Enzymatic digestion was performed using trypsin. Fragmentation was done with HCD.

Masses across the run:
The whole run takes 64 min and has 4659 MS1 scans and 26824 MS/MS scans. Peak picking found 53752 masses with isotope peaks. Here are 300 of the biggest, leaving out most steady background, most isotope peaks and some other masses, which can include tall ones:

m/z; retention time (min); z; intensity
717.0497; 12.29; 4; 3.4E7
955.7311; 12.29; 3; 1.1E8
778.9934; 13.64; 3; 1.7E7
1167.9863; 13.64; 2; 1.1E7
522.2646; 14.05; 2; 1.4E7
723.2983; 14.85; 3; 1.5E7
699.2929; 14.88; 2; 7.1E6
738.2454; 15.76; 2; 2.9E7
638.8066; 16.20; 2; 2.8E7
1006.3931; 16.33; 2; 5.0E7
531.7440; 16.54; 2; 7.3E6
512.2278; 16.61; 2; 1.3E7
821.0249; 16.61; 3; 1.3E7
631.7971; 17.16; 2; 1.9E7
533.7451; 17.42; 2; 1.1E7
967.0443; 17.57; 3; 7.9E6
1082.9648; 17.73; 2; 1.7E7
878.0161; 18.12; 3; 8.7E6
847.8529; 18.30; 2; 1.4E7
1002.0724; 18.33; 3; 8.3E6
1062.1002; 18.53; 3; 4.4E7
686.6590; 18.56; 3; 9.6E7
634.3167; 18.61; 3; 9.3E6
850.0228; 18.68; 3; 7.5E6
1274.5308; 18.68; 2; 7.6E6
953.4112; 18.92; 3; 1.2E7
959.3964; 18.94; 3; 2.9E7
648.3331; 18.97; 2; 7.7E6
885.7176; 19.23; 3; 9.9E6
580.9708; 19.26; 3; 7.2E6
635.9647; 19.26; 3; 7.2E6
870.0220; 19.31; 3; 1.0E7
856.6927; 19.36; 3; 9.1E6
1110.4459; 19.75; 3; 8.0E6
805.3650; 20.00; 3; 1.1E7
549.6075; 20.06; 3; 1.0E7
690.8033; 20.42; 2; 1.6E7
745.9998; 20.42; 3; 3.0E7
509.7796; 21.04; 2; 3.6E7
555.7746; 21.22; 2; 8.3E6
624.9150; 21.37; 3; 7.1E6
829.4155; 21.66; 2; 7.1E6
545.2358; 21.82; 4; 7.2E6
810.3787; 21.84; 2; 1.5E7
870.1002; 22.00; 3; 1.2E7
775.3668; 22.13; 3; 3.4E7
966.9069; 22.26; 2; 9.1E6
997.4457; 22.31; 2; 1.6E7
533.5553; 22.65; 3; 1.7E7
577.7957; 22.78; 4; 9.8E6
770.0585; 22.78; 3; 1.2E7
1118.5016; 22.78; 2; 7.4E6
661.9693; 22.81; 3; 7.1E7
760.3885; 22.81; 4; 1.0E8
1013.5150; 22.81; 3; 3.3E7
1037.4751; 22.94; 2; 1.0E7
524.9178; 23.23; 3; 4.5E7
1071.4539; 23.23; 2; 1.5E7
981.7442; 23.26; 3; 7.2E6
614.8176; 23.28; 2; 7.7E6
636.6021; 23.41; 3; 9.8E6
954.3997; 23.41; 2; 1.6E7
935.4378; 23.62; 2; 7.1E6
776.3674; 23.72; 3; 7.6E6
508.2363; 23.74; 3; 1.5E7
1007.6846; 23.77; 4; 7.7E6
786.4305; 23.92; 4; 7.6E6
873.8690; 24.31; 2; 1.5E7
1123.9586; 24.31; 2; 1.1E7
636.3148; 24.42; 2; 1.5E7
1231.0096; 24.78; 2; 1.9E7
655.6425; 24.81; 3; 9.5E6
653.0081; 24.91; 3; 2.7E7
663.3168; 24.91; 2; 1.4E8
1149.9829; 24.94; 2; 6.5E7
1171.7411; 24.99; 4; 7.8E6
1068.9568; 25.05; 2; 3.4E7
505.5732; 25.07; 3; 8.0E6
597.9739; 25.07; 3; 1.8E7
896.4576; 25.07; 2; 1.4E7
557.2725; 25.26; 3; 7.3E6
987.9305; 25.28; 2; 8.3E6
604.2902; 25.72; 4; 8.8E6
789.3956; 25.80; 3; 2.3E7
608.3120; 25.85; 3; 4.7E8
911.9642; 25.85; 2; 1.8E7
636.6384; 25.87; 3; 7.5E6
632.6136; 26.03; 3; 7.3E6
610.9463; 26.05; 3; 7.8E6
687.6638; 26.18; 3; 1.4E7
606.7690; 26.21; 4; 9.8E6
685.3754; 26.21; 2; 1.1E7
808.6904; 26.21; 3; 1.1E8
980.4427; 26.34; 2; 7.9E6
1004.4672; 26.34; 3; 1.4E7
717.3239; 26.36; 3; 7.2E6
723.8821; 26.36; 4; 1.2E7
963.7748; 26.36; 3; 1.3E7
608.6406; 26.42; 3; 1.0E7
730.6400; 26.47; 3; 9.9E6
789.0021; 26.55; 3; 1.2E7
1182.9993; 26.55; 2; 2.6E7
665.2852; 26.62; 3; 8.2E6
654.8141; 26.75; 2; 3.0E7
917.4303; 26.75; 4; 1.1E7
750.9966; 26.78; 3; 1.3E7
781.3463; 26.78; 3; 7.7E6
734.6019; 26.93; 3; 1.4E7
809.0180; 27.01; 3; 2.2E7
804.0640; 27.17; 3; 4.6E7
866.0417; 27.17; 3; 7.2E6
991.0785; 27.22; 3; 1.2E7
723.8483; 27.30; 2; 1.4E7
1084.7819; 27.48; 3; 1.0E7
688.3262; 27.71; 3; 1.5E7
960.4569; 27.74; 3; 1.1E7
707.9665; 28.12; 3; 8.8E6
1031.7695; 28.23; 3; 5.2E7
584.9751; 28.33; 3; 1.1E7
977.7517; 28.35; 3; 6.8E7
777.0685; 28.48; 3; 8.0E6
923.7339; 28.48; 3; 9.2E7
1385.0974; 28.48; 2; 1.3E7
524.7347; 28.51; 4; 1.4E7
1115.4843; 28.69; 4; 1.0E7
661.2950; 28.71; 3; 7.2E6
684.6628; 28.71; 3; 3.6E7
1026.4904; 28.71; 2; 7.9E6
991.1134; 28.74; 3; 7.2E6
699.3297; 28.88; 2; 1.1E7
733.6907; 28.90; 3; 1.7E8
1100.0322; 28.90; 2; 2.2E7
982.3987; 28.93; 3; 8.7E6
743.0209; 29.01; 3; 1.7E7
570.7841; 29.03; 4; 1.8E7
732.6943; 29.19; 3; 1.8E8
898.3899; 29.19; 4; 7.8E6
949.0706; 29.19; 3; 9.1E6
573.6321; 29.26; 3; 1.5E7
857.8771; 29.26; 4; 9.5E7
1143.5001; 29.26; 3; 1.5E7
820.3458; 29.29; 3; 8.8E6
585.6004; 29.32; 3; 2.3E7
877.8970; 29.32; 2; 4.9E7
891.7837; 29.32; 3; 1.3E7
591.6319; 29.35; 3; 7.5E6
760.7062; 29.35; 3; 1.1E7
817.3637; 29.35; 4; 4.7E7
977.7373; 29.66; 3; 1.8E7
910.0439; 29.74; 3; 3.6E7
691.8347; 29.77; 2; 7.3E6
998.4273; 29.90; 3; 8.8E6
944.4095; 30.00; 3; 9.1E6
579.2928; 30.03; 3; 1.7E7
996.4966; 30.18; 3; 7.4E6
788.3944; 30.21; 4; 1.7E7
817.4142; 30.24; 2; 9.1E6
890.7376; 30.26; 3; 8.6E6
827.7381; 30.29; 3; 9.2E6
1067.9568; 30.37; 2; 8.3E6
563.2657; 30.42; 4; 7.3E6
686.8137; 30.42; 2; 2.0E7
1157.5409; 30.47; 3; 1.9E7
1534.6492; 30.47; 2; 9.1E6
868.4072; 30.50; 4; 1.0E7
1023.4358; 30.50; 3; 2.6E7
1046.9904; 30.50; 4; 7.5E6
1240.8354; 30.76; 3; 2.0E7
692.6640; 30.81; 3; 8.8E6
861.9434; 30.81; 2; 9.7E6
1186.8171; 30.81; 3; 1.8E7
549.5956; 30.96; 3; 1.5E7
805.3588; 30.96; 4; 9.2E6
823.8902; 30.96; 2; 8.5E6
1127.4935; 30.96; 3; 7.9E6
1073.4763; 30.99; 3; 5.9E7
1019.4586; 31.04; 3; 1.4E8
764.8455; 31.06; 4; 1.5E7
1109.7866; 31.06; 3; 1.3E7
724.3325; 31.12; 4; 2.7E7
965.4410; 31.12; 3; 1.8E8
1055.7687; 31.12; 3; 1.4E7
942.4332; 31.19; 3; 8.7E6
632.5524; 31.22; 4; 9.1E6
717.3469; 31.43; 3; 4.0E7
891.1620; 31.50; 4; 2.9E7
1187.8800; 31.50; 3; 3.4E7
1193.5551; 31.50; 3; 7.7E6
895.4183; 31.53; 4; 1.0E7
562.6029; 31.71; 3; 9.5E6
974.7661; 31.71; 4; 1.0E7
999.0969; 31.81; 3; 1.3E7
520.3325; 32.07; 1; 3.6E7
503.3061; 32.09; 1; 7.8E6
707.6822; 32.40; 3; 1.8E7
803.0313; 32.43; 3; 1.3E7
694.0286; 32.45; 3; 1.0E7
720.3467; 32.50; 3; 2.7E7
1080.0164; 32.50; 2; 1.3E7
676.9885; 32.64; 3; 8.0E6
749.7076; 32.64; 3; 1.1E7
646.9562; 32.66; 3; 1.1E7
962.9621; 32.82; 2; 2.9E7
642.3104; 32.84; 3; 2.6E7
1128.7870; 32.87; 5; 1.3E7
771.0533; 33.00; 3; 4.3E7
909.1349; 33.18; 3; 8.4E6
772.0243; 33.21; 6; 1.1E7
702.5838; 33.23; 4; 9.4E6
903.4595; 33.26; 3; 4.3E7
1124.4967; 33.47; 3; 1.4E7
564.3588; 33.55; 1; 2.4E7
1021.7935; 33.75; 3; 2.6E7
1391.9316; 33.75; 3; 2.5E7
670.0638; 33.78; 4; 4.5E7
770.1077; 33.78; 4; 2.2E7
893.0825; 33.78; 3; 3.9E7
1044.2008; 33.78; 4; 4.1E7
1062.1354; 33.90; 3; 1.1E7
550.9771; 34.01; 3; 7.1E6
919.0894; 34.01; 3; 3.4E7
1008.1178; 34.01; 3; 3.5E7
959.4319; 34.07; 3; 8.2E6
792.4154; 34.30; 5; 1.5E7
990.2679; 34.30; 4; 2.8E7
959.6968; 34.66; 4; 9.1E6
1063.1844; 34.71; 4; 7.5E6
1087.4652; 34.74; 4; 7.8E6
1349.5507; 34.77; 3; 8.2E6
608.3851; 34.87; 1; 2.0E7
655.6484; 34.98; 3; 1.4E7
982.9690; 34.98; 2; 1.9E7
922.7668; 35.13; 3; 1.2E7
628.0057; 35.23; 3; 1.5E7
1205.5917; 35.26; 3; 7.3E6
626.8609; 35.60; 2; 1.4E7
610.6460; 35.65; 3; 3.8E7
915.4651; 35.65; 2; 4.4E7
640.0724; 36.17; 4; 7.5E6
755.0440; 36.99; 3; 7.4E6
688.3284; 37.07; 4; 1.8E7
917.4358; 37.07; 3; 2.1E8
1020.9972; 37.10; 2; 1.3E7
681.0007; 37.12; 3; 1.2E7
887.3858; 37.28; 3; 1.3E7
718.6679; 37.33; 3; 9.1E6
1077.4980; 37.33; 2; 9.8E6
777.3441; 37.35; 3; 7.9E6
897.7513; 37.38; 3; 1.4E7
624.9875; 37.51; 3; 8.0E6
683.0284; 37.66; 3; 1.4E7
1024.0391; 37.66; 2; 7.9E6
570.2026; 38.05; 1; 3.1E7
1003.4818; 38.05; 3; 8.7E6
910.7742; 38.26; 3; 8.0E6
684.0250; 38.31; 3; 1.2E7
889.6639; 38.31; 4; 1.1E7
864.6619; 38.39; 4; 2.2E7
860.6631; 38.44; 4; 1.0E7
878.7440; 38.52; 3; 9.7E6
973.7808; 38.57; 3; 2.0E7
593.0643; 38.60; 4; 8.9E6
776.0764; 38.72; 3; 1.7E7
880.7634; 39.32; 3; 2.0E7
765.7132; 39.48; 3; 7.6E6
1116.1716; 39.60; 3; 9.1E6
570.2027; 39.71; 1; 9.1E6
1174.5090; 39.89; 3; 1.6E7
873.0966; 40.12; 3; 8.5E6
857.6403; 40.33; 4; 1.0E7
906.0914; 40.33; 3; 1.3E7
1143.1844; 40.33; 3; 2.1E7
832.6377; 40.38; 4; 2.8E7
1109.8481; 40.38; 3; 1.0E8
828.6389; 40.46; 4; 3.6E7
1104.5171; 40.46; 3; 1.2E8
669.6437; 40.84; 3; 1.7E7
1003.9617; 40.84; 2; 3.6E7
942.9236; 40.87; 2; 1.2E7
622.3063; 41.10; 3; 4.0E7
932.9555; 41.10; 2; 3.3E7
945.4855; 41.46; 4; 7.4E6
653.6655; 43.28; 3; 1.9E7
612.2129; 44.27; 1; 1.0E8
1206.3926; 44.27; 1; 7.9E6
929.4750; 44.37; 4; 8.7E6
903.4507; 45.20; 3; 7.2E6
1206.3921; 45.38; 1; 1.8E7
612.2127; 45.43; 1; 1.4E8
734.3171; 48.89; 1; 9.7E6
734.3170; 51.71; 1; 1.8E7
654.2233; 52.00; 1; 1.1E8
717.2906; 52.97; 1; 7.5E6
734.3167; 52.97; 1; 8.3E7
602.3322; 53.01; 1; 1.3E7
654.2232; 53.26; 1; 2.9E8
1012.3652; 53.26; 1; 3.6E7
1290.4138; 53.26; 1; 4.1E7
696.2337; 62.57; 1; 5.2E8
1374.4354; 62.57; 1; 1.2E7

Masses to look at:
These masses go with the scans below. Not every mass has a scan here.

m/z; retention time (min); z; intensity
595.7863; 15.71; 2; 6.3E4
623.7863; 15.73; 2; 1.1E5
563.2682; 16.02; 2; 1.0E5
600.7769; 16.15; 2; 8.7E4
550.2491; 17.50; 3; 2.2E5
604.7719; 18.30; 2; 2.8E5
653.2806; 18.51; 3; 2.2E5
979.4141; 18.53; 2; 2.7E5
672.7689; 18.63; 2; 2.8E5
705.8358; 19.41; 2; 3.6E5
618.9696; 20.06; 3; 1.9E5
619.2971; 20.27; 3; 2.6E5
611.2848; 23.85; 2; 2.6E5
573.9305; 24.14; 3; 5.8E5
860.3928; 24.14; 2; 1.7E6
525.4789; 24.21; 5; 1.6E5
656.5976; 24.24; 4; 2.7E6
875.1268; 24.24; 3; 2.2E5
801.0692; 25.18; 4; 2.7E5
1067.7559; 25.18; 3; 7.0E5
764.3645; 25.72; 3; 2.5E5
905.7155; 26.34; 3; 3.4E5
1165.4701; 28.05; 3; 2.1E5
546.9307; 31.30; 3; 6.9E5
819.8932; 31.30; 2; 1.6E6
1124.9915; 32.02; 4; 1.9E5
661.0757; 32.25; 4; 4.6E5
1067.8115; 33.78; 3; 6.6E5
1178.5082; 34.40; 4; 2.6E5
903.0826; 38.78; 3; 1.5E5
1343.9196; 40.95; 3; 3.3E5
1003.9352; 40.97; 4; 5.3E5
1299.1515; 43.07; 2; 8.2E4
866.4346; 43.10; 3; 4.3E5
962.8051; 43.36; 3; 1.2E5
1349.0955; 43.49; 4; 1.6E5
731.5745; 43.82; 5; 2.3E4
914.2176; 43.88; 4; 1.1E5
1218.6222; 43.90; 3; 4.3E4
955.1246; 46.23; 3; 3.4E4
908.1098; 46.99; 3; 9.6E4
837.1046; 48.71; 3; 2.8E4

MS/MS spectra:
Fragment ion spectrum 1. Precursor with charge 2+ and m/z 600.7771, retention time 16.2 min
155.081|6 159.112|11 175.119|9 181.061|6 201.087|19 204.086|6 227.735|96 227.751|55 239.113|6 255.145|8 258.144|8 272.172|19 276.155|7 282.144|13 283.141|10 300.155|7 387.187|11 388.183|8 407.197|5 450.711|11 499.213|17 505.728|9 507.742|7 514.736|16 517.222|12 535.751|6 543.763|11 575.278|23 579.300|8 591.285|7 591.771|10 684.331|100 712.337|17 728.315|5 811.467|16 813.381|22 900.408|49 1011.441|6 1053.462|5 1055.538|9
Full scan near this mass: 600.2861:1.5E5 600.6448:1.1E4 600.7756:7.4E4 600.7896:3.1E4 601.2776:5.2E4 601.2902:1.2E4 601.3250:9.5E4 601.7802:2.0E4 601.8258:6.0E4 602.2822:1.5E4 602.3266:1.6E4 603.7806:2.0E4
Candidates: {"ATQSEPGEEPR": "99%"}
Ions assigned: y6 (684.33), y8 (900.41), y7 (813.38), y2 (272.17), b5-H2O (499.21), y9 2+ (514.74), b5 (517.22), y8 2+ (450.71), precursor-H2O 2+ (591.77), b3-H2O (283.14), y1 (175.12), y9-H2O 2+ (505.73), y2-NH3 (255.15), b4 (388.18), b2-H2O (155.08), y9-NH3 (1011.44), y7 2+ (407.20)

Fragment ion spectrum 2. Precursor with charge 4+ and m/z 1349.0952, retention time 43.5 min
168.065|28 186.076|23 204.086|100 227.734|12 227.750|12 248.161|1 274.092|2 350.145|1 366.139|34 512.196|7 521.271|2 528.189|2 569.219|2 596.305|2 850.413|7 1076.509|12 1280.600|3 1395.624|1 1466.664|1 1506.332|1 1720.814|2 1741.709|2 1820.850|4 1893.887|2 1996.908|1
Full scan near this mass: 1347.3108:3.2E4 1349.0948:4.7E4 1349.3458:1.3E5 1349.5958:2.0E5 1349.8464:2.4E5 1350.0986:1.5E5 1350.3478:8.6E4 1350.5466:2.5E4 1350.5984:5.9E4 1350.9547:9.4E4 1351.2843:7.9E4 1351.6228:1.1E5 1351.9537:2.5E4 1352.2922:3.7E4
Candidates: {"QSIVNATANLGQSVTLVC[Carbamidomethyl]DADGFPEPTMSWTK carrying about 1956 Da of N-glycan of unsettled composition": "90%"}
Ions assigned: ox HexNAc (204.09), ox HexHexNAc (366.14), ox HexNAc-2H2O (168.07), ox HexNAc-H2O (186.08), y9 (1076.51), ox HexHexNAcFuc (512.20), y7 (850.41), Y1 2+ (1820.85), y11 (1280.60), y15 (1741.71), y4 (521.27), b6-NH3 (596.31), Y1+Fuc 2+ (1893.89), ox Hex2HexNAc (528.19), y2 (248.16), y13 (1466.66), y12 (1395.62)

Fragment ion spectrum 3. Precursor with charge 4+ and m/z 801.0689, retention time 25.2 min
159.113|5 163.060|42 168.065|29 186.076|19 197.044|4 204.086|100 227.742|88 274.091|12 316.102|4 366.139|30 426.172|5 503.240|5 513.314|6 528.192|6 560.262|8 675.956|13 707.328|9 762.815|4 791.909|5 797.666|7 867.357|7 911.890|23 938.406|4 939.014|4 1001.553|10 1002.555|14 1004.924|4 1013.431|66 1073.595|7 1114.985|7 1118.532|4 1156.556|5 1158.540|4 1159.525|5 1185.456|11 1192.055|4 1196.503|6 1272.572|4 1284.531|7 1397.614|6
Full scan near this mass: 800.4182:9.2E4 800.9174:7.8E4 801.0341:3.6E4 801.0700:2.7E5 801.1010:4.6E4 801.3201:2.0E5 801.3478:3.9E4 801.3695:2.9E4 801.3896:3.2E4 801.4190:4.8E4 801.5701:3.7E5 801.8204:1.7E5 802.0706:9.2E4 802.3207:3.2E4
Candidates: {"NSSHLVC[Carbamidomethyl]SAC[Carbamidomethyl]FGPC[Carbamidomethyl]AR plus an N-glycan near 1378 Da; its composition is open": "90%"}
Ions assigned: ox HexNAc (204.09), Y1 2+ (1013.43), ox HexHexNAc (366.14), ox HexNAc-2H2O (168.07), Y0 2+ (911.89), ox HexNAc-H2O (186.08), Y1 3+ (675.96), y10 (1185.46), y6 (707.33), y5 (560.26), Y3 3+ (797.67), y11 (1284.53), y7 (867.36), Y2 2+ (1114.99), ox Hex2HexNAc (528.19), y12 (1397.61), y4 (503.24), b4 (426.17), y8 (938.41)

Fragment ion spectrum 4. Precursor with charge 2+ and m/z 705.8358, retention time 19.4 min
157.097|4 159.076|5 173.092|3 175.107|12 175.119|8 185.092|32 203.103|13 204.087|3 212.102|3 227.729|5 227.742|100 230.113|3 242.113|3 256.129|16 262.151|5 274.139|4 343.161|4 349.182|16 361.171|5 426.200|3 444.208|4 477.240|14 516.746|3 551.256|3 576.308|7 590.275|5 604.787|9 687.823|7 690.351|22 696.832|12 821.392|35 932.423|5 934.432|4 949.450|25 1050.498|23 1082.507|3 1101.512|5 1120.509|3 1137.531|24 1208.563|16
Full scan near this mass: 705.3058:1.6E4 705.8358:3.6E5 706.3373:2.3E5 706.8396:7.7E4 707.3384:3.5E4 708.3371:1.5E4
Candidates: {"TTASTQMNVQSSR": "99%"}
Ions assigned: y7 (821.39), b2-H2O (185.09), y8 (949.45), y10 (1137.53), y9 (1050.50), y6 (690.35), y3 (349.18), y11 (1208.56), b3-H2O (256.13), y4 (477.24), b2 (203.10), a2 (175.11), precursor-H2O 2+ (696.83), y11 2+ (604.79), y1 (175.12), y5 (576.31), y2 (262.15), b4 (361.17), int(AS) (159.08), y8-NH3 (932.42), b6 (590.28), b4-H2O (343.16), b5-H2O (444.21), b9 (934.43), b3 (274.14), int(TA) (173.09), y10-NH3 (1120.51), y9-H2O 2+ (516.75), int(TQ) (230.11), int(TQ-H2O) (212.10)

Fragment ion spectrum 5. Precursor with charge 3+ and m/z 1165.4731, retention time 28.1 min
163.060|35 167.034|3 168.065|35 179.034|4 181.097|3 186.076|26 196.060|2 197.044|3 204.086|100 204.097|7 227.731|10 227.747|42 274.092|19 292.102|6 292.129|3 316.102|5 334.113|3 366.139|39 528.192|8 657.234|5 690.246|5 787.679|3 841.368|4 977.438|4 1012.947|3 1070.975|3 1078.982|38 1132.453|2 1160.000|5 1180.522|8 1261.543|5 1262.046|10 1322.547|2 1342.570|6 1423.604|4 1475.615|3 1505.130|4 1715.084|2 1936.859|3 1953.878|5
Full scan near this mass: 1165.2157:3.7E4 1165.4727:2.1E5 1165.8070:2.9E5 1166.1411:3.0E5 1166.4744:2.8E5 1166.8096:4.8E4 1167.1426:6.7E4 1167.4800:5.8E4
Candidates: no reliable match

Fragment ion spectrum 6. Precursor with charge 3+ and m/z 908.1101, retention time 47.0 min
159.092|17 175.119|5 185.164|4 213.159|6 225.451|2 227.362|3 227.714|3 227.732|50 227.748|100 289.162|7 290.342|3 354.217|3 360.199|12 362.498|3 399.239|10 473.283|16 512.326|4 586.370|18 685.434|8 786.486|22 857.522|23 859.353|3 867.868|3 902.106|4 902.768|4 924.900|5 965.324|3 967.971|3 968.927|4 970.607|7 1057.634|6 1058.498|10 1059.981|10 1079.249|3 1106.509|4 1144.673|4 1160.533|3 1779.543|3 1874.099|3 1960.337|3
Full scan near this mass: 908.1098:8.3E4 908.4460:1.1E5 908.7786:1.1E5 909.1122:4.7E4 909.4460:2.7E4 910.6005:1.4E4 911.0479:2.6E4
Candidates: {"VLWLGDC[Carbamidomethyl]DVTDSGC[Carbamidomethyl]SSLATVLLANR": "99%"}
Ions assigned: y8 (857.52), y7 (786.49), y5 (586.37), Imm-W (159.09), y4 (473.28), y3 (360.20), b9 (1058.50), b3 (399.24), y6 (685.43), y2 (289.16), y9 (970.61), y10 (1057.63), b2 (213.16), y1 (175.12), y11 (1144.67), a2 (185.16), precursor-H2O 3+ (902.11), b4 (512.33)

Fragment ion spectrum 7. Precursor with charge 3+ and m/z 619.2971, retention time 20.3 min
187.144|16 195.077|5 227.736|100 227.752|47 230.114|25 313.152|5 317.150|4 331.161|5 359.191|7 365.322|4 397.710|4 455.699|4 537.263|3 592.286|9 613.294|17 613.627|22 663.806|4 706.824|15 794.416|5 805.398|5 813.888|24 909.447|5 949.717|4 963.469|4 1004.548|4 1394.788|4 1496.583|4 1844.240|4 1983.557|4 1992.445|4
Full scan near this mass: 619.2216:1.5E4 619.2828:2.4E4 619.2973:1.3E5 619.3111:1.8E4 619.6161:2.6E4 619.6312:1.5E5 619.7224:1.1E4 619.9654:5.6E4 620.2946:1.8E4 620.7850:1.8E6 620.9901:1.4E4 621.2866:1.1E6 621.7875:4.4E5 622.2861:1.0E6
Candidates: {"TQTISNSGSAN[Deamidated]GIHQPDK": "90%"}
Ions assigned: b2 (230.11), y16 2+ (813.89), precursor-NH3 3+ (613.63), precursor-H2O 3+ (613.29), y14 2+ (706.82), y3 (359.19), b3 (331.16), y8 (909.45), b3-H2O (313.15), y7 (794.42), y7 2+ (397.71)

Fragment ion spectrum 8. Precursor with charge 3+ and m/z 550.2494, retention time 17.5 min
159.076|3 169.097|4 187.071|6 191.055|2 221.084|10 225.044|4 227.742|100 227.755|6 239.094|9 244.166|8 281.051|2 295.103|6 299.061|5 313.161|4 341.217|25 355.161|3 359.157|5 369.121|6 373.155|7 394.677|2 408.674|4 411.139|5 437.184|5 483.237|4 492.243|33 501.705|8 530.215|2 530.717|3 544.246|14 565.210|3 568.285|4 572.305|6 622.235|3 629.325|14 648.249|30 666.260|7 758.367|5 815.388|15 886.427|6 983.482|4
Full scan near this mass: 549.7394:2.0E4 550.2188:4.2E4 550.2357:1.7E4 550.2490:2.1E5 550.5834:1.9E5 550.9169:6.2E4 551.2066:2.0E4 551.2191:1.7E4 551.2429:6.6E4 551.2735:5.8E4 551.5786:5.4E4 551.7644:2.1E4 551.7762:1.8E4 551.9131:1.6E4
Candidates: {"SRS[Phospho]PGTPAGEGSGSPPK": "75%", "S[Phospho]RSPGTPAGEGSGSPPK": "20%"}
Ions assigned under the best match: y11 2+ (492.24), b6-H2O (648.25), y3 (341.22), y9 (815.39), precursor-H2O 3+ (544.25), y7 (629.33), y2 (244.17), b10-H2O 2+ (501.71), b7-H2O 2+ (373.16), b6 (666.26), y10 (886.43), y6 (572.31), int(GE) (187.07), y8 (758.37), b3 (411.14), b9-H2O 2+ (437.18), y11-H2O 2+ (483.24), int(PA) (169.10), b8-H2O 2+ (408.67), y11 (983.48), b3-H3PO4 (313.16), b6-H3PO4 (568.29), int(PAGE) (355.16), b11-H2O 2+ M+1 (530.72), b5 (565.21), int(GT) (159.08), b11-H2O 2+ (530.22)

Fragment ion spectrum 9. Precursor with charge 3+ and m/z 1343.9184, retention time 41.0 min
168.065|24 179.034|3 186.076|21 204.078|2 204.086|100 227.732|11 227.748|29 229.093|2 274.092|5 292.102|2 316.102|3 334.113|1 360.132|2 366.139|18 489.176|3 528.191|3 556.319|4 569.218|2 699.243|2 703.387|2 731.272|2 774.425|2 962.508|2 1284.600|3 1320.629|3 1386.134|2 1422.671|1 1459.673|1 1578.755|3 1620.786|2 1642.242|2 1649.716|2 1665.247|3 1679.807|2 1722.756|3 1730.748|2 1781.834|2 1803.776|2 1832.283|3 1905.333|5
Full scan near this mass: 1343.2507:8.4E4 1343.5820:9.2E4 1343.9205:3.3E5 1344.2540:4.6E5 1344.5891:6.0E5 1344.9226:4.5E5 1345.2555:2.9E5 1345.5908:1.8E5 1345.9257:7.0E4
Candidates: {"NNMEITWTPMNATSAFGPNLR with an N-glycan of about 1664 Da, composition not settled, taking the precursor as the M+1 isotope peak": "90%"}
Ions assigned: ox HexNAc (204.09), ox HexNAc-2H2O (168.07), ox HexNAc-H2O (186.08), ox HexHexNAc (366.14), y5 (556.32), Y1 2+ (1284.60), ox Hex2HexNAc (528.19), b4 (489.18), b2 (229.09), y6 (703.39), Y2 2+ (1386.13), y7 (774.43), b3 (360.13), y9 (962.51)

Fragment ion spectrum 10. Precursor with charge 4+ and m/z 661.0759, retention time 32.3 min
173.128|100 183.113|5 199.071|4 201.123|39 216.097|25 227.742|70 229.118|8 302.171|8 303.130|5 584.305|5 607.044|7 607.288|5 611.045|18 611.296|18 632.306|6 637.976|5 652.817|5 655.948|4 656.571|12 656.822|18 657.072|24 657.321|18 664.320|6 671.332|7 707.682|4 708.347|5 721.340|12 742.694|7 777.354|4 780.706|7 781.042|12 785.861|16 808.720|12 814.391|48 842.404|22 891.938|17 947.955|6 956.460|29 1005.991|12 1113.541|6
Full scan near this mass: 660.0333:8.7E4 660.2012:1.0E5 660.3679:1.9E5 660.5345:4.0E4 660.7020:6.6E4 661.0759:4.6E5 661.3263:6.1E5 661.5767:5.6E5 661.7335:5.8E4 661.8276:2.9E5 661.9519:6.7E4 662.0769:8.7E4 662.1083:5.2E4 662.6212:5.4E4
Candidates: {"SITNSQVEVLENC[Carbamidomethyl]GHSVVMERPR": "99%"}
Ions assigned: a2 (173.13), y21 3+ (814.39), b2 (201.12), y16 2+ (956.46), int(TN) (216.10), precursor-NH3 4+ M+1 (657.07), y14 2+ (842.40), precursor-NH3 4+ M+2 (657.32), y21 4+ (611.05), precursor-NH3 4+ (656.82), y21 4+ M+1 (611.30), y15 2+ (891.94), y13 2+ (785.86), y17 2+ (1005.99), precursor-H2O 4+ (656.57), y12 2+ (721.34), y20 3+ M+1 (781.04), int(VE) (229.12), b3 (302.17), y20 3+ (780.71), y5-NH3 (671.33), y19 3+ (742.69), y11 2+ (664.32), y19 2+ (1113.54), y16-NH3 2+ (947.96), y16 3+ (637.98), b2-H2O (183.11), y10 2+ (584.31), int(TNS) (303.13), y13-NH3 2+ (777.35)

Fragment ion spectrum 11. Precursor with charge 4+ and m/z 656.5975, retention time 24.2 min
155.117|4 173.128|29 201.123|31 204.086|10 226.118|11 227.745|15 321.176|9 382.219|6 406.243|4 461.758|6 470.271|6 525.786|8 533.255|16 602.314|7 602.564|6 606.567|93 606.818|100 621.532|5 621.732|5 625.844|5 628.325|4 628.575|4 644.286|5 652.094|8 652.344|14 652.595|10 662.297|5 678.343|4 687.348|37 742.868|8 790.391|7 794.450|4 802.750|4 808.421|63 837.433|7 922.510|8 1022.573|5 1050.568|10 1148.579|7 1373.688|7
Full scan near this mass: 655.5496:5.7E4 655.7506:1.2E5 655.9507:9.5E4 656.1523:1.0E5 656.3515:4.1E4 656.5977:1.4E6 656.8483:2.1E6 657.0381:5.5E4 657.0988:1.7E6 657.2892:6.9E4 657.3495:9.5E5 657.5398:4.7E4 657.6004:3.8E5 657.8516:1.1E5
Candidates: {"LSPQRPLTTQQPQSGTLKEPDSSK": "90%"}
Ions assigned: y22 4+ M+1 (606.82), y22 4+ (606.57), y22 3+ (808.42), y13 2+ (687.35), b2 (201.12), a2 (173.13), y5 (533.26), precursor-NH3 4+ (652.34), int(PQ) (226.12), precursor-NH3 4+ M+1 (652.60), y3 (321.18), precursor-H2O 4+ (652.09), y14-NH3 2+ (742.87), y23 3+ (837.43), y11 (1148.58), y7 (790.39), y13 (1373.69), int(PQR) (382.22), b11 2+ (625.84), y6 (662.30), y6-H2O (644.29), y23 4+ (628.33), y23 4+ M+1 (628.58), y13-H2O 2+ (678.34)

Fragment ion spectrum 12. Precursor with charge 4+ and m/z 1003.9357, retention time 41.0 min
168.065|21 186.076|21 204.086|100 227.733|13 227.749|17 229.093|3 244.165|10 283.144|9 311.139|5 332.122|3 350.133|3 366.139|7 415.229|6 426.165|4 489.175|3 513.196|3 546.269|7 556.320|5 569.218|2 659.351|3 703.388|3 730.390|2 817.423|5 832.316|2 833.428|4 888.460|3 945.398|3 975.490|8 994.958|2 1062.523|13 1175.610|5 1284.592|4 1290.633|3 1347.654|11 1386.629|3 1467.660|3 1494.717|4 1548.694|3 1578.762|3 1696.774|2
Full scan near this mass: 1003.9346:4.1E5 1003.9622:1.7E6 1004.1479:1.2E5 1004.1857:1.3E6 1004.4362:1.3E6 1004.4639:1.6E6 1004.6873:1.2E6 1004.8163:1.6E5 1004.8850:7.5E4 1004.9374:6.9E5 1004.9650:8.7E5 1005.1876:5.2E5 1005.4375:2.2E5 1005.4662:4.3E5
Candidates: unassigned

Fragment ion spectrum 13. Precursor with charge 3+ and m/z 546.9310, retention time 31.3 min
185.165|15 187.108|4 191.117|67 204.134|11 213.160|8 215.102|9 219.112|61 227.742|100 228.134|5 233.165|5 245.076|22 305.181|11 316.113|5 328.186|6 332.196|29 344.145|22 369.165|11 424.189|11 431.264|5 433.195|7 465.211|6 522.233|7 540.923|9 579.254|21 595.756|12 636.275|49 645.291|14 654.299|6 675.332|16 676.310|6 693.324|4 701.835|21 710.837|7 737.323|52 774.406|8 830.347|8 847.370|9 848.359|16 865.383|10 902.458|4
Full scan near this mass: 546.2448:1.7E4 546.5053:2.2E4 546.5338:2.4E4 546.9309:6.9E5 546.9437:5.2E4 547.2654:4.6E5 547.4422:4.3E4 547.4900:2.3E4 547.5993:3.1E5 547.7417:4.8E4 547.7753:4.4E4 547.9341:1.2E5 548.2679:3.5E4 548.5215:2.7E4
Candidates: {"AFLVDEVQTGGGC[Carbamidomethyl]TGK": "99%"}
Ions assigned: a2 (191.12), b2 (219.11), y8 (737.32), y7 (636.28), b3 (332.20), int(DE) (245.08), int(VDE) (344.15), y14-H2O 2+ (701.84), y6 (579.25), b6 (675.33), y9-NH3 (848.36), int(LV-CO) (185.17), y13-H2O 2+ (645.29), y12-H2O 2+ (595.76), y9-H2O 2+ (424.19), y8 2+ (369.17), y2 (204.13), y3 (305.18), y9 (865.38), y9-H2O (847.37), precursor-H2O 3+ (540.92), int(VD) (215.10), b7 (774.41), int(LV) (213.16), y5 (522.23), y14 2+ (710.84), y9 2+ (433.20), y4 (465.21), int(LVD) (328.19), y13 2+ (654.30), b4 (431.26), int(VQ) (228.13), b8 (902.46), y2-NH3 (187.11)

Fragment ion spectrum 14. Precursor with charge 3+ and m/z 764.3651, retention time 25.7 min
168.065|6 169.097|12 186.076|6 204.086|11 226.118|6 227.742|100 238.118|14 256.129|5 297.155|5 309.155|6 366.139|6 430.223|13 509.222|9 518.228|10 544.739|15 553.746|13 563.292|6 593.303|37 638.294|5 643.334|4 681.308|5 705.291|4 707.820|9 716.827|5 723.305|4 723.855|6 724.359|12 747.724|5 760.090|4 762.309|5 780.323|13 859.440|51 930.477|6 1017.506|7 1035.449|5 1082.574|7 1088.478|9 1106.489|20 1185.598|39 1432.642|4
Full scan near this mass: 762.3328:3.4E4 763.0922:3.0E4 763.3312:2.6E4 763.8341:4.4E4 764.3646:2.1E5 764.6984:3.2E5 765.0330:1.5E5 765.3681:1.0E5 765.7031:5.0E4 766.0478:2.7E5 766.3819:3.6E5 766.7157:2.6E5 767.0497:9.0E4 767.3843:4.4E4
Candidates: {"EEHGAQAGPASAPASAPAQGSPFR": "90%"}
Ions assigned: y8 (859.44), y12 (1185.60), y12 2+ (593.30), b12 (1106.49), b12-H2O 2+ (544.74), int(PAS-H2O) (238.12), b12 2+ (553.75), y8 2+ (430.22), b8 (780.32), int(PA) (169.10), b11 2+ (518.23), b16-H2O 2+ (707.82), b12-H2O (1088.48), b11-H2O 2+ (509.22), y10 (1017.51), y5 (563.29), y9 (930.48), int(AGP) (226.12), int(PAS) (256.13), int(PAQ) (297.16), b15 2+ (681.31), b16 2+ (716.83), b8-H2O (762.31), b11 (1035.45), b16 (1432.64), b7-H2O (705.29), b7 (723.31)

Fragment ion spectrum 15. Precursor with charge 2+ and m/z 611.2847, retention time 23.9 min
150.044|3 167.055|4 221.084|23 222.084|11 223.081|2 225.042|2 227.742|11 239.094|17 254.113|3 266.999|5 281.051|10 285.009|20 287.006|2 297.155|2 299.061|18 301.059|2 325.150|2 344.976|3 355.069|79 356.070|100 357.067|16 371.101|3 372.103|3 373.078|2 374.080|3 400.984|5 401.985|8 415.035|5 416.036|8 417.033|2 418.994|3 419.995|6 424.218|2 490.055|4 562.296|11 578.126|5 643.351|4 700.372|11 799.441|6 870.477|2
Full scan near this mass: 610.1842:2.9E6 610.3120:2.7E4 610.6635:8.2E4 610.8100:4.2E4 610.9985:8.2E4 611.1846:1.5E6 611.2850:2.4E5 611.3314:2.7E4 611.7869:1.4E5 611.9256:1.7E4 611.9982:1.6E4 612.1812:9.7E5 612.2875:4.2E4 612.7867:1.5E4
Candidates: {"S[Phospho]PSAVGPSGGGLR": "80%", "SPS[Phospho]AVGPSGGGLR": "10%"}
Ions assigned under the best match: precursor-H3PO4 2+ (562.30), y8 (700.37), y9 (799.44), y7 (643.35), b3-H3PO4 (254.11), y10 (870.48), b5-H3PO4 (424.22), b4-H3PO4 (325.15)

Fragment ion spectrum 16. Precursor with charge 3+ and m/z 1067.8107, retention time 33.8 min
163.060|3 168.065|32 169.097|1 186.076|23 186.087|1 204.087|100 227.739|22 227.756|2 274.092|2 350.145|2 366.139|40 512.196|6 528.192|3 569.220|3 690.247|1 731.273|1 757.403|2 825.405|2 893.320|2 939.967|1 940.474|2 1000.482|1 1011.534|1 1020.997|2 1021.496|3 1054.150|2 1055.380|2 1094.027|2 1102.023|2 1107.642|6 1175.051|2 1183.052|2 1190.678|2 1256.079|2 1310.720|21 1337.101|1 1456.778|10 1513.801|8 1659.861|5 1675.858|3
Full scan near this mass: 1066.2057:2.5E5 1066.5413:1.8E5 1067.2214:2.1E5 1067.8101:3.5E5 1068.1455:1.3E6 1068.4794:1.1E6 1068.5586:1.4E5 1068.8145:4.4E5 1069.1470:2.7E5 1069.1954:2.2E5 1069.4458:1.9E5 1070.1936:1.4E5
Candidates: none found

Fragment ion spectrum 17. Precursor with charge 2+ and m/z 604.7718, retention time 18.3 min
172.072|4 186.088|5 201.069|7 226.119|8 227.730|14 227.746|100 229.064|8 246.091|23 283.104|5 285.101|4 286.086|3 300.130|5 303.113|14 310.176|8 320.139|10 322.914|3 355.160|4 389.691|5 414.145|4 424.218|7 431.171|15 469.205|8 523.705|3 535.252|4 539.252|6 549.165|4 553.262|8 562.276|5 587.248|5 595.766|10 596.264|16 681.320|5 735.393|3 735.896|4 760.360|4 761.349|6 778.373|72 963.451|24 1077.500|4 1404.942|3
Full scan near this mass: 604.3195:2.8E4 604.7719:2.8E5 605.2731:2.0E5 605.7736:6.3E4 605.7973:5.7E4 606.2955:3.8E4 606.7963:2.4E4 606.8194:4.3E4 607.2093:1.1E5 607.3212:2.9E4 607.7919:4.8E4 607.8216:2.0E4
Candidates: {"MNGQPQENYK": "99%"}
Ions assigned: y6 (778.37), y8 (963.45), b2 (246.09), precursor-NH3 2+ (596.26), b4 (431.17), b3 (303.11), precursor-H2O 2+ (595.77), y4 (553.26), int(PQEN) (469.21), int(QP) (226.12), b2-NH3 (229.06), y2 (310.18), y3 (424.22), y6-NH3 (761.35), y9 2+ (539.25), int(GQ) (186.09), int(NGQ) (300.13), y6 2+ (389.69), y5 (681.32), y6-H2O (760.36), int(NG) (172.07), b3-H2O (285.10), int(PQE) (355.16), b4-NH3 (414.15), y9 (1077.50), y4-H2O (535.25), b3-NH3 (286.09)

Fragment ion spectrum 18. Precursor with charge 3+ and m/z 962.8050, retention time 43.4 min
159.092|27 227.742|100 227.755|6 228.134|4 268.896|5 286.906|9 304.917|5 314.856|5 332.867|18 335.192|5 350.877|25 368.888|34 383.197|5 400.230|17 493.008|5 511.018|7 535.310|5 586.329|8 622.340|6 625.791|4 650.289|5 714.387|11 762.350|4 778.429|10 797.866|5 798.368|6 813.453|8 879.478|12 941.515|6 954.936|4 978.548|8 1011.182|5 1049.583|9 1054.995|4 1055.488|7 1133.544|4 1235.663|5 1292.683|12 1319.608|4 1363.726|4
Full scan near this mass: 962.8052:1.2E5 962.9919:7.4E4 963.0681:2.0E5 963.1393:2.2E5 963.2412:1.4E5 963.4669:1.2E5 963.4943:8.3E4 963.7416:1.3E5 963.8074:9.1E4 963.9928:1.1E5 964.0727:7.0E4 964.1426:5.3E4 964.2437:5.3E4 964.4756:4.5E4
Candidates: {"DVHAASSPGTGGAAASWAGWAVTGVSSLTSK": "90%"}
Ions assigned: y13 (1292.68), y9 (879.48), y8 (778.43), y11 (1049.58), y10 (978.55), b23 2+ M+1 (1055.49), y6 (622.34), b18 2+ M+1 (798.37), y3 (335.19), y5 (535.31), b18 2+ (797.87), y12 (1235.66), b7-H2O (650.29), b23 2+ (1055.00), b15 2+ (625.79), b21 2+ (954.94), y14 (1363.73), b16-H2O (1319.61), b17 2+ (762.35)

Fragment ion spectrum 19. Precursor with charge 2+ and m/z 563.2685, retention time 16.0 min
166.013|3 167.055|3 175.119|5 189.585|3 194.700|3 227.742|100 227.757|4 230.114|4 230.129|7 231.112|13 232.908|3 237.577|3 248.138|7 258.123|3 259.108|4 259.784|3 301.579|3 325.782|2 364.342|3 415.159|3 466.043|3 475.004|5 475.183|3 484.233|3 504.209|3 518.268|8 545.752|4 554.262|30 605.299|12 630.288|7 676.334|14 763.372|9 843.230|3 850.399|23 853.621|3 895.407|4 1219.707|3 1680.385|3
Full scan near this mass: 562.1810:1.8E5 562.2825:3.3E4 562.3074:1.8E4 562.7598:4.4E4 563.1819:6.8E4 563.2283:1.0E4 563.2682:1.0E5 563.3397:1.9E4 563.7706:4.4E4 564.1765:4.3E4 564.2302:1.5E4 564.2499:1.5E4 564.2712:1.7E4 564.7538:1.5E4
Candidates: {"QFSSASSQQR": "99%"}
Ions assigned: precursor-H2O 2+ (554.26), y8 (850.40), y6 (676.33), y5 (605.30), y7 (763.37), y4 (518.27), a2 (248.14), y1 (175.12), b2-NH3 (259.11), b5-NH3 (504.21), b2-H2O (258.12)

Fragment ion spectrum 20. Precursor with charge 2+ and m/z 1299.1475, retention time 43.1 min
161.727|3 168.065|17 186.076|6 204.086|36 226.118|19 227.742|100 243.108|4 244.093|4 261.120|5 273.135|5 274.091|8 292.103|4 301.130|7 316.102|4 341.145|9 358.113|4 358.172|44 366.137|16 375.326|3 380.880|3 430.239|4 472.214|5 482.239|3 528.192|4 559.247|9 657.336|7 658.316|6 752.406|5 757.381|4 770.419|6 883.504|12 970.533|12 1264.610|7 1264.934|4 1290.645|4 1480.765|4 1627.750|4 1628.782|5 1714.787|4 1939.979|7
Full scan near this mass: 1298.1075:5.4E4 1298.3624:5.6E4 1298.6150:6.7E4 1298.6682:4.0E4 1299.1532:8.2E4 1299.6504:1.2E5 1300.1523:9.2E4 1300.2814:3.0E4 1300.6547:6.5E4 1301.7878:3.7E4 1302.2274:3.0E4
Candidates: {"HYTIAALLSPYSYSTTAVVSNPQN": "99%"}
Ions assigned: y3 (358.17), b8 (883.50), b9 (970.53), y3-NH3 (341.15), y5 (559.25), b6 (657.34), b18 (1939.98), b2 (301.13), b7 (770.42), y6 (658.32), b7-H2O (752.41), y2 (261.12), a2 (273.14), y4 (472.21), y7 (757.38), y15 (1627.75), y2-H2O (243.11), precursor-NH3 2+ (1290.65), y16 (1714.79), y2-NH3 (244.09)

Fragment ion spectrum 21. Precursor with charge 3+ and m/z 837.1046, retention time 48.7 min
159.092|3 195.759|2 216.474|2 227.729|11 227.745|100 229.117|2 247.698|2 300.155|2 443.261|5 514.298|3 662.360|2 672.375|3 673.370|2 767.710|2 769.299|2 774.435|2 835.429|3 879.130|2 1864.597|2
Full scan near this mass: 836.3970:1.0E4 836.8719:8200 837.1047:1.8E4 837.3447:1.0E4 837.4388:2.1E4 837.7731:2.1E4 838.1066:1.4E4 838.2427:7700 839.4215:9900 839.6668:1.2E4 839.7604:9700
Candidates: {"VEAVYVLGTQLWTDVYSAAPAGAK": "90%"}
Ions assigned: y5 (443.26), y6 (514.30), y9 (835.43), Imm-W (159.09), b2 (229.12), b7 (774.44), b3 (300.16)

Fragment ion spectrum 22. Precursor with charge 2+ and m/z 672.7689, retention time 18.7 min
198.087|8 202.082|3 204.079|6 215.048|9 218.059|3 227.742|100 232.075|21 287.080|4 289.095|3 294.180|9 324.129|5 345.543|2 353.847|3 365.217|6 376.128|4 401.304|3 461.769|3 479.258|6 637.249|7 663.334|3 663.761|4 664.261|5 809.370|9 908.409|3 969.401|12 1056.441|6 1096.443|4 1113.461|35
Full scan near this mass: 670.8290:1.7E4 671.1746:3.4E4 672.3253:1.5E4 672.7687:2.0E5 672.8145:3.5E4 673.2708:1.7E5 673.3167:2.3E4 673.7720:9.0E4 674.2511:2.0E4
Candidates: {"AC[Carbamidomethyl]GSC[Carbamidomethyl]SNENAFK": "99%"}
Ions assigned: y10 (1113.46), b2 (232.08), y8 (969.40), y2 (294.18), y7 (809.37), y11 2+ (637.25), y9 (1056.44), y3 (365.22), y4 (479.26), a2 (204.08), precursor-NH3 2+ (664.26), precursor-H2O 2+ (663.76), b4 (376.13), y10-NH3 (1096.44), b3 (289.10), int(SN) (202.08), int(C[Carbamidomethyl]G) (218.06)

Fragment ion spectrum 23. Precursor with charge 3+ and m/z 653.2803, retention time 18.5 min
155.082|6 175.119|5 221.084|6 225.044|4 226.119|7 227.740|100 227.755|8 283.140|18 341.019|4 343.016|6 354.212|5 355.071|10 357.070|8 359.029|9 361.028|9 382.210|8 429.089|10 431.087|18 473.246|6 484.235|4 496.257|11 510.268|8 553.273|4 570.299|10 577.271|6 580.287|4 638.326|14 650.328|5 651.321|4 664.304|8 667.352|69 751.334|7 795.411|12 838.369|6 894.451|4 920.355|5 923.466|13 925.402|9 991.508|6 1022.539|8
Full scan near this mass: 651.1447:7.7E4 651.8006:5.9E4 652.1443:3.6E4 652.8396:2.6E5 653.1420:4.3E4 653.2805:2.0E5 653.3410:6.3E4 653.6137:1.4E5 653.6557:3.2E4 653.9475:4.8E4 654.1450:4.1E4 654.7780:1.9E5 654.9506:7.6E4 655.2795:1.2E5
Candidates: {"NSGNSSC[Carbamidomethyl]GGVISSSSSNNSR": "90%"}
Ions assigned: y9 (925.40), y6 (664.30), y7 (751.33), y8 (838.37), y5 (577.27), b10 (920.36), y1 (175.12)
Likely interfering peptide: GPQVQQPPPSNR [z=2] - b2 (155.08), b3 (283.14), b4 (382.21), y4 (473.25), b5 (510.27), y5 (570.30), b6 (638.33), y6 (667.35), y7 (795.41), y8 (923.47), y9 (1022.54)

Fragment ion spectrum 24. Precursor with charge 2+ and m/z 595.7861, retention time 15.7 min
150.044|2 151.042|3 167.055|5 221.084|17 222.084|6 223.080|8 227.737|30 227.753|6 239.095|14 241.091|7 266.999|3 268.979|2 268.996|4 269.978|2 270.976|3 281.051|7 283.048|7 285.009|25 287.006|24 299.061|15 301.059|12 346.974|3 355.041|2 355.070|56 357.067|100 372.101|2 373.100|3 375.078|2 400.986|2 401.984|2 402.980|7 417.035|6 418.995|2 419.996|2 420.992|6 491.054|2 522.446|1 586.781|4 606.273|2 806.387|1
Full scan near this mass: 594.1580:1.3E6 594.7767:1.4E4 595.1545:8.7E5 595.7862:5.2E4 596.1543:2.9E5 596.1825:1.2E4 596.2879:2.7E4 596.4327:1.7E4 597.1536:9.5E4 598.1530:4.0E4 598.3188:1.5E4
Candidates: {"QQQSISENEK": "60%"}
Ions assigned: precursor-H2O 2+ (586.78), y5 (606.27), y7 (806.39)

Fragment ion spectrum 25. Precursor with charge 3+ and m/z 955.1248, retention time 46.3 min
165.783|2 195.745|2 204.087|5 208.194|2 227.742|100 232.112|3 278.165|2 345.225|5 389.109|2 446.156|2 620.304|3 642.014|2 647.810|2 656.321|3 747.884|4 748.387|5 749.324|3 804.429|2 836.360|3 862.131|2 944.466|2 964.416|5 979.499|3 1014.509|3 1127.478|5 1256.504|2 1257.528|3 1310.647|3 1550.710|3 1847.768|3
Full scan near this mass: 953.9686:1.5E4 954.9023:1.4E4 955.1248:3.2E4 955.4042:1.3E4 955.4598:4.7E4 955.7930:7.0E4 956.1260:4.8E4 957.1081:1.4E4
Candidates: {"ILGPGAGEMVNEAALALEYGASC[Carbamidomethyl]EDVAR": "90%"}
Ions assigned: y9 (964.42), y3 (345.23), y10 (1127.48), y7 (836.36), b14 (1310.65), y6 (749.32)

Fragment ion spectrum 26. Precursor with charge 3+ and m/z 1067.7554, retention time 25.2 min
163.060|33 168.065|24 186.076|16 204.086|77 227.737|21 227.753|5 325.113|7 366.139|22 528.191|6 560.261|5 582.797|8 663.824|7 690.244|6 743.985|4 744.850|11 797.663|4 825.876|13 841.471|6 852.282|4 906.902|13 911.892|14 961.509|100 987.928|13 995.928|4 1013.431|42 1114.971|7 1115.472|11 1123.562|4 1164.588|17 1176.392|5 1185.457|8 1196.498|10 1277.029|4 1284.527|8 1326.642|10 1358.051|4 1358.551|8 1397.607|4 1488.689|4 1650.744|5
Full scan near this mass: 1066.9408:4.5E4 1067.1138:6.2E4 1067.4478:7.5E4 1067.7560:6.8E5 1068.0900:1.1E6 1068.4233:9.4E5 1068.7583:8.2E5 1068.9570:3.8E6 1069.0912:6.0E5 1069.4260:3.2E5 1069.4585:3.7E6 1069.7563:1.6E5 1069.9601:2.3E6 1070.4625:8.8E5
Candidates: {"NSSHLVC[Carbamidomethyl]SAC[Carbamidomethyl]FGPC[Carbamidomethyl]AR carrying about 1378 Da of N-glycan of unsettled composition": "90%"}
Ions assigned: ox HexNAc (204.09), Y1 2+ (1013.43), ox HexNAc-2H2O (168.07), ox HexHexNAc (366.14), ox HexNAc-H2O (186.08), Y0 2+ (911.89), Y2 2+ M+1 (1115.47), y10 (1185.46), y11 (1284.53), Y5 2+ M+1 (1358.55), Y2 2+ (1114.97), ox Hex2HexNAc (528.19), y5 (560.26), Y5 2+ (1358.05), y12 (1397.61), Y3 3+ (797.66), Y4 2+ (1277.03)

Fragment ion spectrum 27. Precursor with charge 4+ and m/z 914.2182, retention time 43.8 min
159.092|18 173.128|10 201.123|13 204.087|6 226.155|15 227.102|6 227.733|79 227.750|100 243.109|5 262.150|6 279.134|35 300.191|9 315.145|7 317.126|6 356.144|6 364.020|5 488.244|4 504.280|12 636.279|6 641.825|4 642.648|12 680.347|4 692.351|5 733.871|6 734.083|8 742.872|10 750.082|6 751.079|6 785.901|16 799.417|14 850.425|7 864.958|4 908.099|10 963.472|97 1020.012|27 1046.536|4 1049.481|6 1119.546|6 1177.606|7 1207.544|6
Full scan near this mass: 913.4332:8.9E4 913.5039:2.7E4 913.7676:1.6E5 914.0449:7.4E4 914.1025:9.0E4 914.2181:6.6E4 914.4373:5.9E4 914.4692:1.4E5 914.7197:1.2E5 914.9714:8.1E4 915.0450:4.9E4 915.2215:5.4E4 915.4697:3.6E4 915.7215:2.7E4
Candidates: {"TVVVQMGEGAAGTVTTLLPEEPAGALDLTGMRPESR": "90%"}
Ions assigned: y18 2+ (963.47), y19 2+ (1020.01), y15 2+ (785.90), b2 (201.12), y18 3+ (642.65), a2 (173.13), b3 (300.19), y22 2+ (1177.61), y16 2+ (850.43), int(QMG) (317.13), y2 (262.15), int(PEE) (356.14), y9 (1046.54), y19 3+ (680.35), y4 (488.24)

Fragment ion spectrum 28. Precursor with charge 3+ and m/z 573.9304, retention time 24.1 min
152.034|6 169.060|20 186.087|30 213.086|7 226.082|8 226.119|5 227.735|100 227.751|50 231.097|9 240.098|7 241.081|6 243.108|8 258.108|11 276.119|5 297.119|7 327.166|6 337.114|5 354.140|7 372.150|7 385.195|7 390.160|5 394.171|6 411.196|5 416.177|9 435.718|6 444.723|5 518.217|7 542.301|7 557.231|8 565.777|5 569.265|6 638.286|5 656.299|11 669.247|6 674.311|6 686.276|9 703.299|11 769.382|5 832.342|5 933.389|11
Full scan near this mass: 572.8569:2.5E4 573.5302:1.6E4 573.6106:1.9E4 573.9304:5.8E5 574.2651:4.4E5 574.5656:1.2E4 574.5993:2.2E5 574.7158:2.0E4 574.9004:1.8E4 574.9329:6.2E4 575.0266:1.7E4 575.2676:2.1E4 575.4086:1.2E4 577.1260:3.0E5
Candidates: {"GQGSVSASITEGQQNEQ": "99%"}
Ions assigned: b2 (186.09), b2-NH3 (169.06), y6 (703.30), y2-H2O (258.11), b8-H2O (656.30), y8 (933.39), y6-NH3 (686.28), int(TEGQ) (416.18), b3-NH3 (226.08), b3 (243.11), y3-H2O (372.15), y4 (518.22), b8 (674.31), b7-H2O (569.27), y2 (276.12), b9-H2O (769.38), y7 (832.34), y3 (390.16), b5-H2O (411.20)

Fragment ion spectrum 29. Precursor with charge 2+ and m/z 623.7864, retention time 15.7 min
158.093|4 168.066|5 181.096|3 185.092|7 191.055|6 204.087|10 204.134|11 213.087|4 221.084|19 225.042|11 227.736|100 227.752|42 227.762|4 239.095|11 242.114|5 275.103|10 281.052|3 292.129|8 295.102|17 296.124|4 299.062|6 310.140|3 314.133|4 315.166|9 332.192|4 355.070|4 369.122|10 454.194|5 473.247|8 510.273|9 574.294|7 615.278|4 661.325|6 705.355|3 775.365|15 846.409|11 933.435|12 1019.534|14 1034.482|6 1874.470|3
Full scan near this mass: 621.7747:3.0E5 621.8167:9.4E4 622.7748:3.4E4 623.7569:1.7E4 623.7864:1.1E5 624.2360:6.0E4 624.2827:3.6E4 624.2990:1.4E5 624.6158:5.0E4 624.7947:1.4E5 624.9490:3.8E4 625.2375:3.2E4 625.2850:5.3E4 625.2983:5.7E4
Candidates: {"DPTSANSTGPSGR": "99%"}
Ions assigned: y8 (775.37), y10 (933.44), y9 (846.41), y5 (473.25), a2 (185.09), y6 (574.29), y7 (661.33), y11 (1034.48), int(GPS) (242.11), b5-H2O (454.19), b3 (314.13), b2 (213.09), b3-H2O (296.12), precursor-NH3 2+ (615.28), y1-NH3 (158.09)

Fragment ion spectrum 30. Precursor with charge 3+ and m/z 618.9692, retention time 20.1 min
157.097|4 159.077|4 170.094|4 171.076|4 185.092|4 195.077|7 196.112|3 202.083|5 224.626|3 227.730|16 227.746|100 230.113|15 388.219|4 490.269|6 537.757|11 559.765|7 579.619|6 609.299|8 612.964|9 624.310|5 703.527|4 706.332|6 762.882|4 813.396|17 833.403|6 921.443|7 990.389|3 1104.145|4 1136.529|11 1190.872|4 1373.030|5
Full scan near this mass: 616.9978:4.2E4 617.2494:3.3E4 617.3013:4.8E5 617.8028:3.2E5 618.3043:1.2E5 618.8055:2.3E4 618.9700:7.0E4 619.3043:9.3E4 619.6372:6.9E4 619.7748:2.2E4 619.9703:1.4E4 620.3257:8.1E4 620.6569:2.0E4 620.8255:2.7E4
Relative to scan 7, the neutral mass is about 0.98 Da lighter. Recurring here: scan 7's b2. Shifted by that mass, divided by the ion's charge: that scan's y14 2+ to 706.33, y16 2+ to 813.40.
Candidates: {"TQTISNSGSANGIHQPDK": "60%"}
Ions assigned: y16 2+ (813.40), b2 (230.11), precursor-H2O 3+ (612.96), y14 2+ (706.33), y5 (624.31)

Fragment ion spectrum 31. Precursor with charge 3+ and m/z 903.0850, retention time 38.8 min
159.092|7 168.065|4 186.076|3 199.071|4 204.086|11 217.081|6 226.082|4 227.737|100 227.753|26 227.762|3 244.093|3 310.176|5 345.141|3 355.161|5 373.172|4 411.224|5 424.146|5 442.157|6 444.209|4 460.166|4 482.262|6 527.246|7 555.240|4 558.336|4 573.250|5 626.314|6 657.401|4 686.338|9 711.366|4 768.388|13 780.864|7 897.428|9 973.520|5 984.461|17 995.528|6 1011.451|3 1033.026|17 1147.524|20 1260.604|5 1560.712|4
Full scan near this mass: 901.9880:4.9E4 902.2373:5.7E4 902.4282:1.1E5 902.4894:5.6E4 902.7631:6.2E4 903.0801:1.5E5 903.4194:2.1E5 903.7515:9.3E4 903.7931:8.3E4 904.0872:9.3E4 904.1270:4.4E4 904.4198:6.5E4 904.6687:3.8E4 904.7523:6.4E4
Candidates: {"ENSEILSGSWSEQLYSEGTQATYK": "99%"}
Ions assigned: y10 (1147.52), y9 (984.46), y7 (768.39), y8 (897.43), b6 (686.34), Imm-W (159.09), y4 (482.26), b4-H2O (442.16), b5 (573.25), y2 (310.18), y3 (411.22), y11 (1260.60), b5-H2O (555.24), y6 (711.37), b2-H2O (226.08), int(NSEI) (444.21), b4 (460.17), b14 (1560.71), y18 2+ (1011.45), int(SEQ) (345.14), b2 (244.09)

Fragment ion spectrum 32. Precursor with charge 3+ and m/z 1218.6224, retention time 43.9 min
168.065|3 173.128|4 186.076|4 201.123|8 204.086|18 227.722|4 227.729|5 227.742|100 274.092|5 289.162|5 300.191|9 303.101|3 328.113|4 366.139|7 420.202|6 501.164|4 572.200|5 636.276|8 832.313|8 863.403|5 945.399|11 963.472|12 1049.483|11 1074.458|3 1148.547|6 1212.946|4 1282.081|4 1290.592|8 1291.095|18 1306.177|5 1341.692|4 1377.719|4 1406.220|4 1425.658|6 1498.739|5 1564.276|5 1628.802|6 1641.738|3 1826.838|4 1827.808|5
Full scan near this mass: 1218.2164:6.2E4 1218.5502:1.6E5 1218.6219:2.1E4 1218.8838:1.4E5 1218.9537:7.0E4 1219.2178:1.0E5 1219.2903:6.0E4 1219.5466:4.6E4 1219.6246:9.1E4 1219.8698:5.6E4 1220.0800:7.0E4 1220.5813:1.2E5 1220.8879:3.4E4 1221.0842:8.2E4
Same neutral mass as scan 27, in a different charge state and at about the same time. The peaks in common include that scan's b2, b3 and y18 2+.
Candidates: {"TVVVQMGEGAAGTVTTLLPEEPAGALDLTGMRPESR": "60%"}
Ions assigned: y18 2+ (963.47), b3 (300.19), b2 (201.12), y25 2+ (1306.18), y30 2+ (1498.74), y31 2+ (1564.28), a2 (173.13), y26 2+ (1341.69), precursor-NH3 3+ (1212.95)

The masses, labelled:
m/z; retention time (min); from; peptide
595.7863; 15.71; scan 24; QQQSISENEK (uncertain)
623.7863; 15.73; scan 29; DPTSANSTGPSGR
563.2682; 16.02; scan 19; QFSSASSQQR
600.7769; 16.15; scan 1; ATQSEPGEEPR
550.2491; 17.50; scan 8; SRS[Phospho]PGTPAGEGSGSPPK (site uncertain)
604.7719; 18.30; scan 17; MNGQPQENYK
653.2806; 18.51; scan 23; NSGNSSC[Carbamidomethyl]GGVISSSSSNNSR
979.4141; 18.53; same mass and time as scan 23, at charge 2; NSGNSSC[Carbamidomethyl]GGVISSSSSNNSR
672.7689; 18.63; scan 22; AC[Carbamidomethyl]GSC[Carbamidomethyl]SNENAFK
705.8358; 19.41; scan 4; TTASTQMNVQSSR
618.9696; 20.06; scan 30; TQTISNSGSANGIHQPDK (uncertain)
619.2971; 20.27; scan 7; TQTISNSGSAN[Deamidated]GIHQPDK
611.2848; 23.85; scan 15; S[Phospho]PSAVGPSGGGLR (site uncertain)
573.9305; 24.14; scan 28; GQGSVSASITEGQQNEQ
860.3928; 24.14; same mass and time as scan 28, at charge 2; GQGSVSASITEGQQNEQ
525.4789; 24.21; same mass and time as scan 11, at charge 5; LSPQRPLTTQQPQSGTLKEPDSSK
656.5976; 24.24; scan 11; LSPQRPLTTQQPQSGTLKEPDSSK
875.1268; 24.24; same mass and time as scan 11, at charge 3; LSPQRPLTTQQPQSGTLKEPDSSK
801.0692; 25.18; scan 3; NSSHLVC[Carbamidomethyl]SAC[Carbamidomethyl]FGPC[Carbamidomethyl]AR plus an N-glycan near 1378 Da; its composition is open
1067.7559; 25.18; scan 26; NSSHLVC[Carbamidomethyl]SAC[Carbamidomethyl]FGPC[Carbamidomethyl]AR plus an N-glycan near 1378 Da; its composition is open
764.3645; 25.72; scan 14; EEHGAQAGPASAPASAPAQGSPFR
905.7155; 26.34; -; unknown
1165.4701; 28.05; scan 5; unknown
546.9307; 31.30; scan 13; AFLVDEVQTGGGC[Carbamidomethyl]TGK
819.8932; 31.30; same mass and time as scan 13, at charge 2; AFLVDEVQTGGGC[Carbamidomethyl]TGK
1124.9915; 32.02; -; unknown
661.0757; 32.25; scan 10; SITNSQVEVLENC[Carbamidomethyl]GHSVVMERPR
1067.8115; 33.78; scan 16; unknown
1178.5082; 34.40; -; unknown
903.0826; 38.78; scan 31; ENSEILSGSWSEQLYSEGTQATYK
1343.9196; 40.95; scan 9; NNMEITWTPMNATSAFGPNLR with an N-glycan of about 1664 Da, composition not settled, taking the precursor as the M+1 isotope peak
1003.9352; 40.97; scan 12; unknown
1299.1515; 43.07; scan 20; HYTIAALLSPYSYSTTAVVSNPQN
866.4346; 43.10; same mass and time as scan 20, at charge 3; HYTIAALLSPYSYSTTAVVSNPQN
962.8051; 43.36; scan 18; DVHAASSPGTGGAAASWAGWAVTGVSSLTSK
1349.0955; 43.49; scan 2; QSIVNATANLGQSVTLVC[Carbamidomethyl]DADGFPEPTMSWTK carrying about 1956 Da of N-glycan of unsettled composition
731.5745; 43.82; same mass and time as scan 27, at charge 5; TVVVQMGEGAAGTVTTLLPEEPAGALDLTGMRPESR
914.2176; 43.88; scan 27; TVVVQMGEGAAGTVTTLLPEEPAGALDLTGMRPESR
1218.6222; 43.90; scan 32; TVVVQMGEGAAGTVTTLLPEEPAGALDLTGMRPESR (uncertain)
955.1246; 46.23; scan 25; ILGPGAGEMVNEAALALEYGASC[Carbamidomethyl]EDVAR
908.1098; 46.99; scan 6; VLWLGDC[Carbamidomethyl]DVTDSGC[Carbamidomethyl]SSLATVLLANR
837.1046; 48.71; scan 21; VEAVYVLGTQLWTDVYSAAPAGAK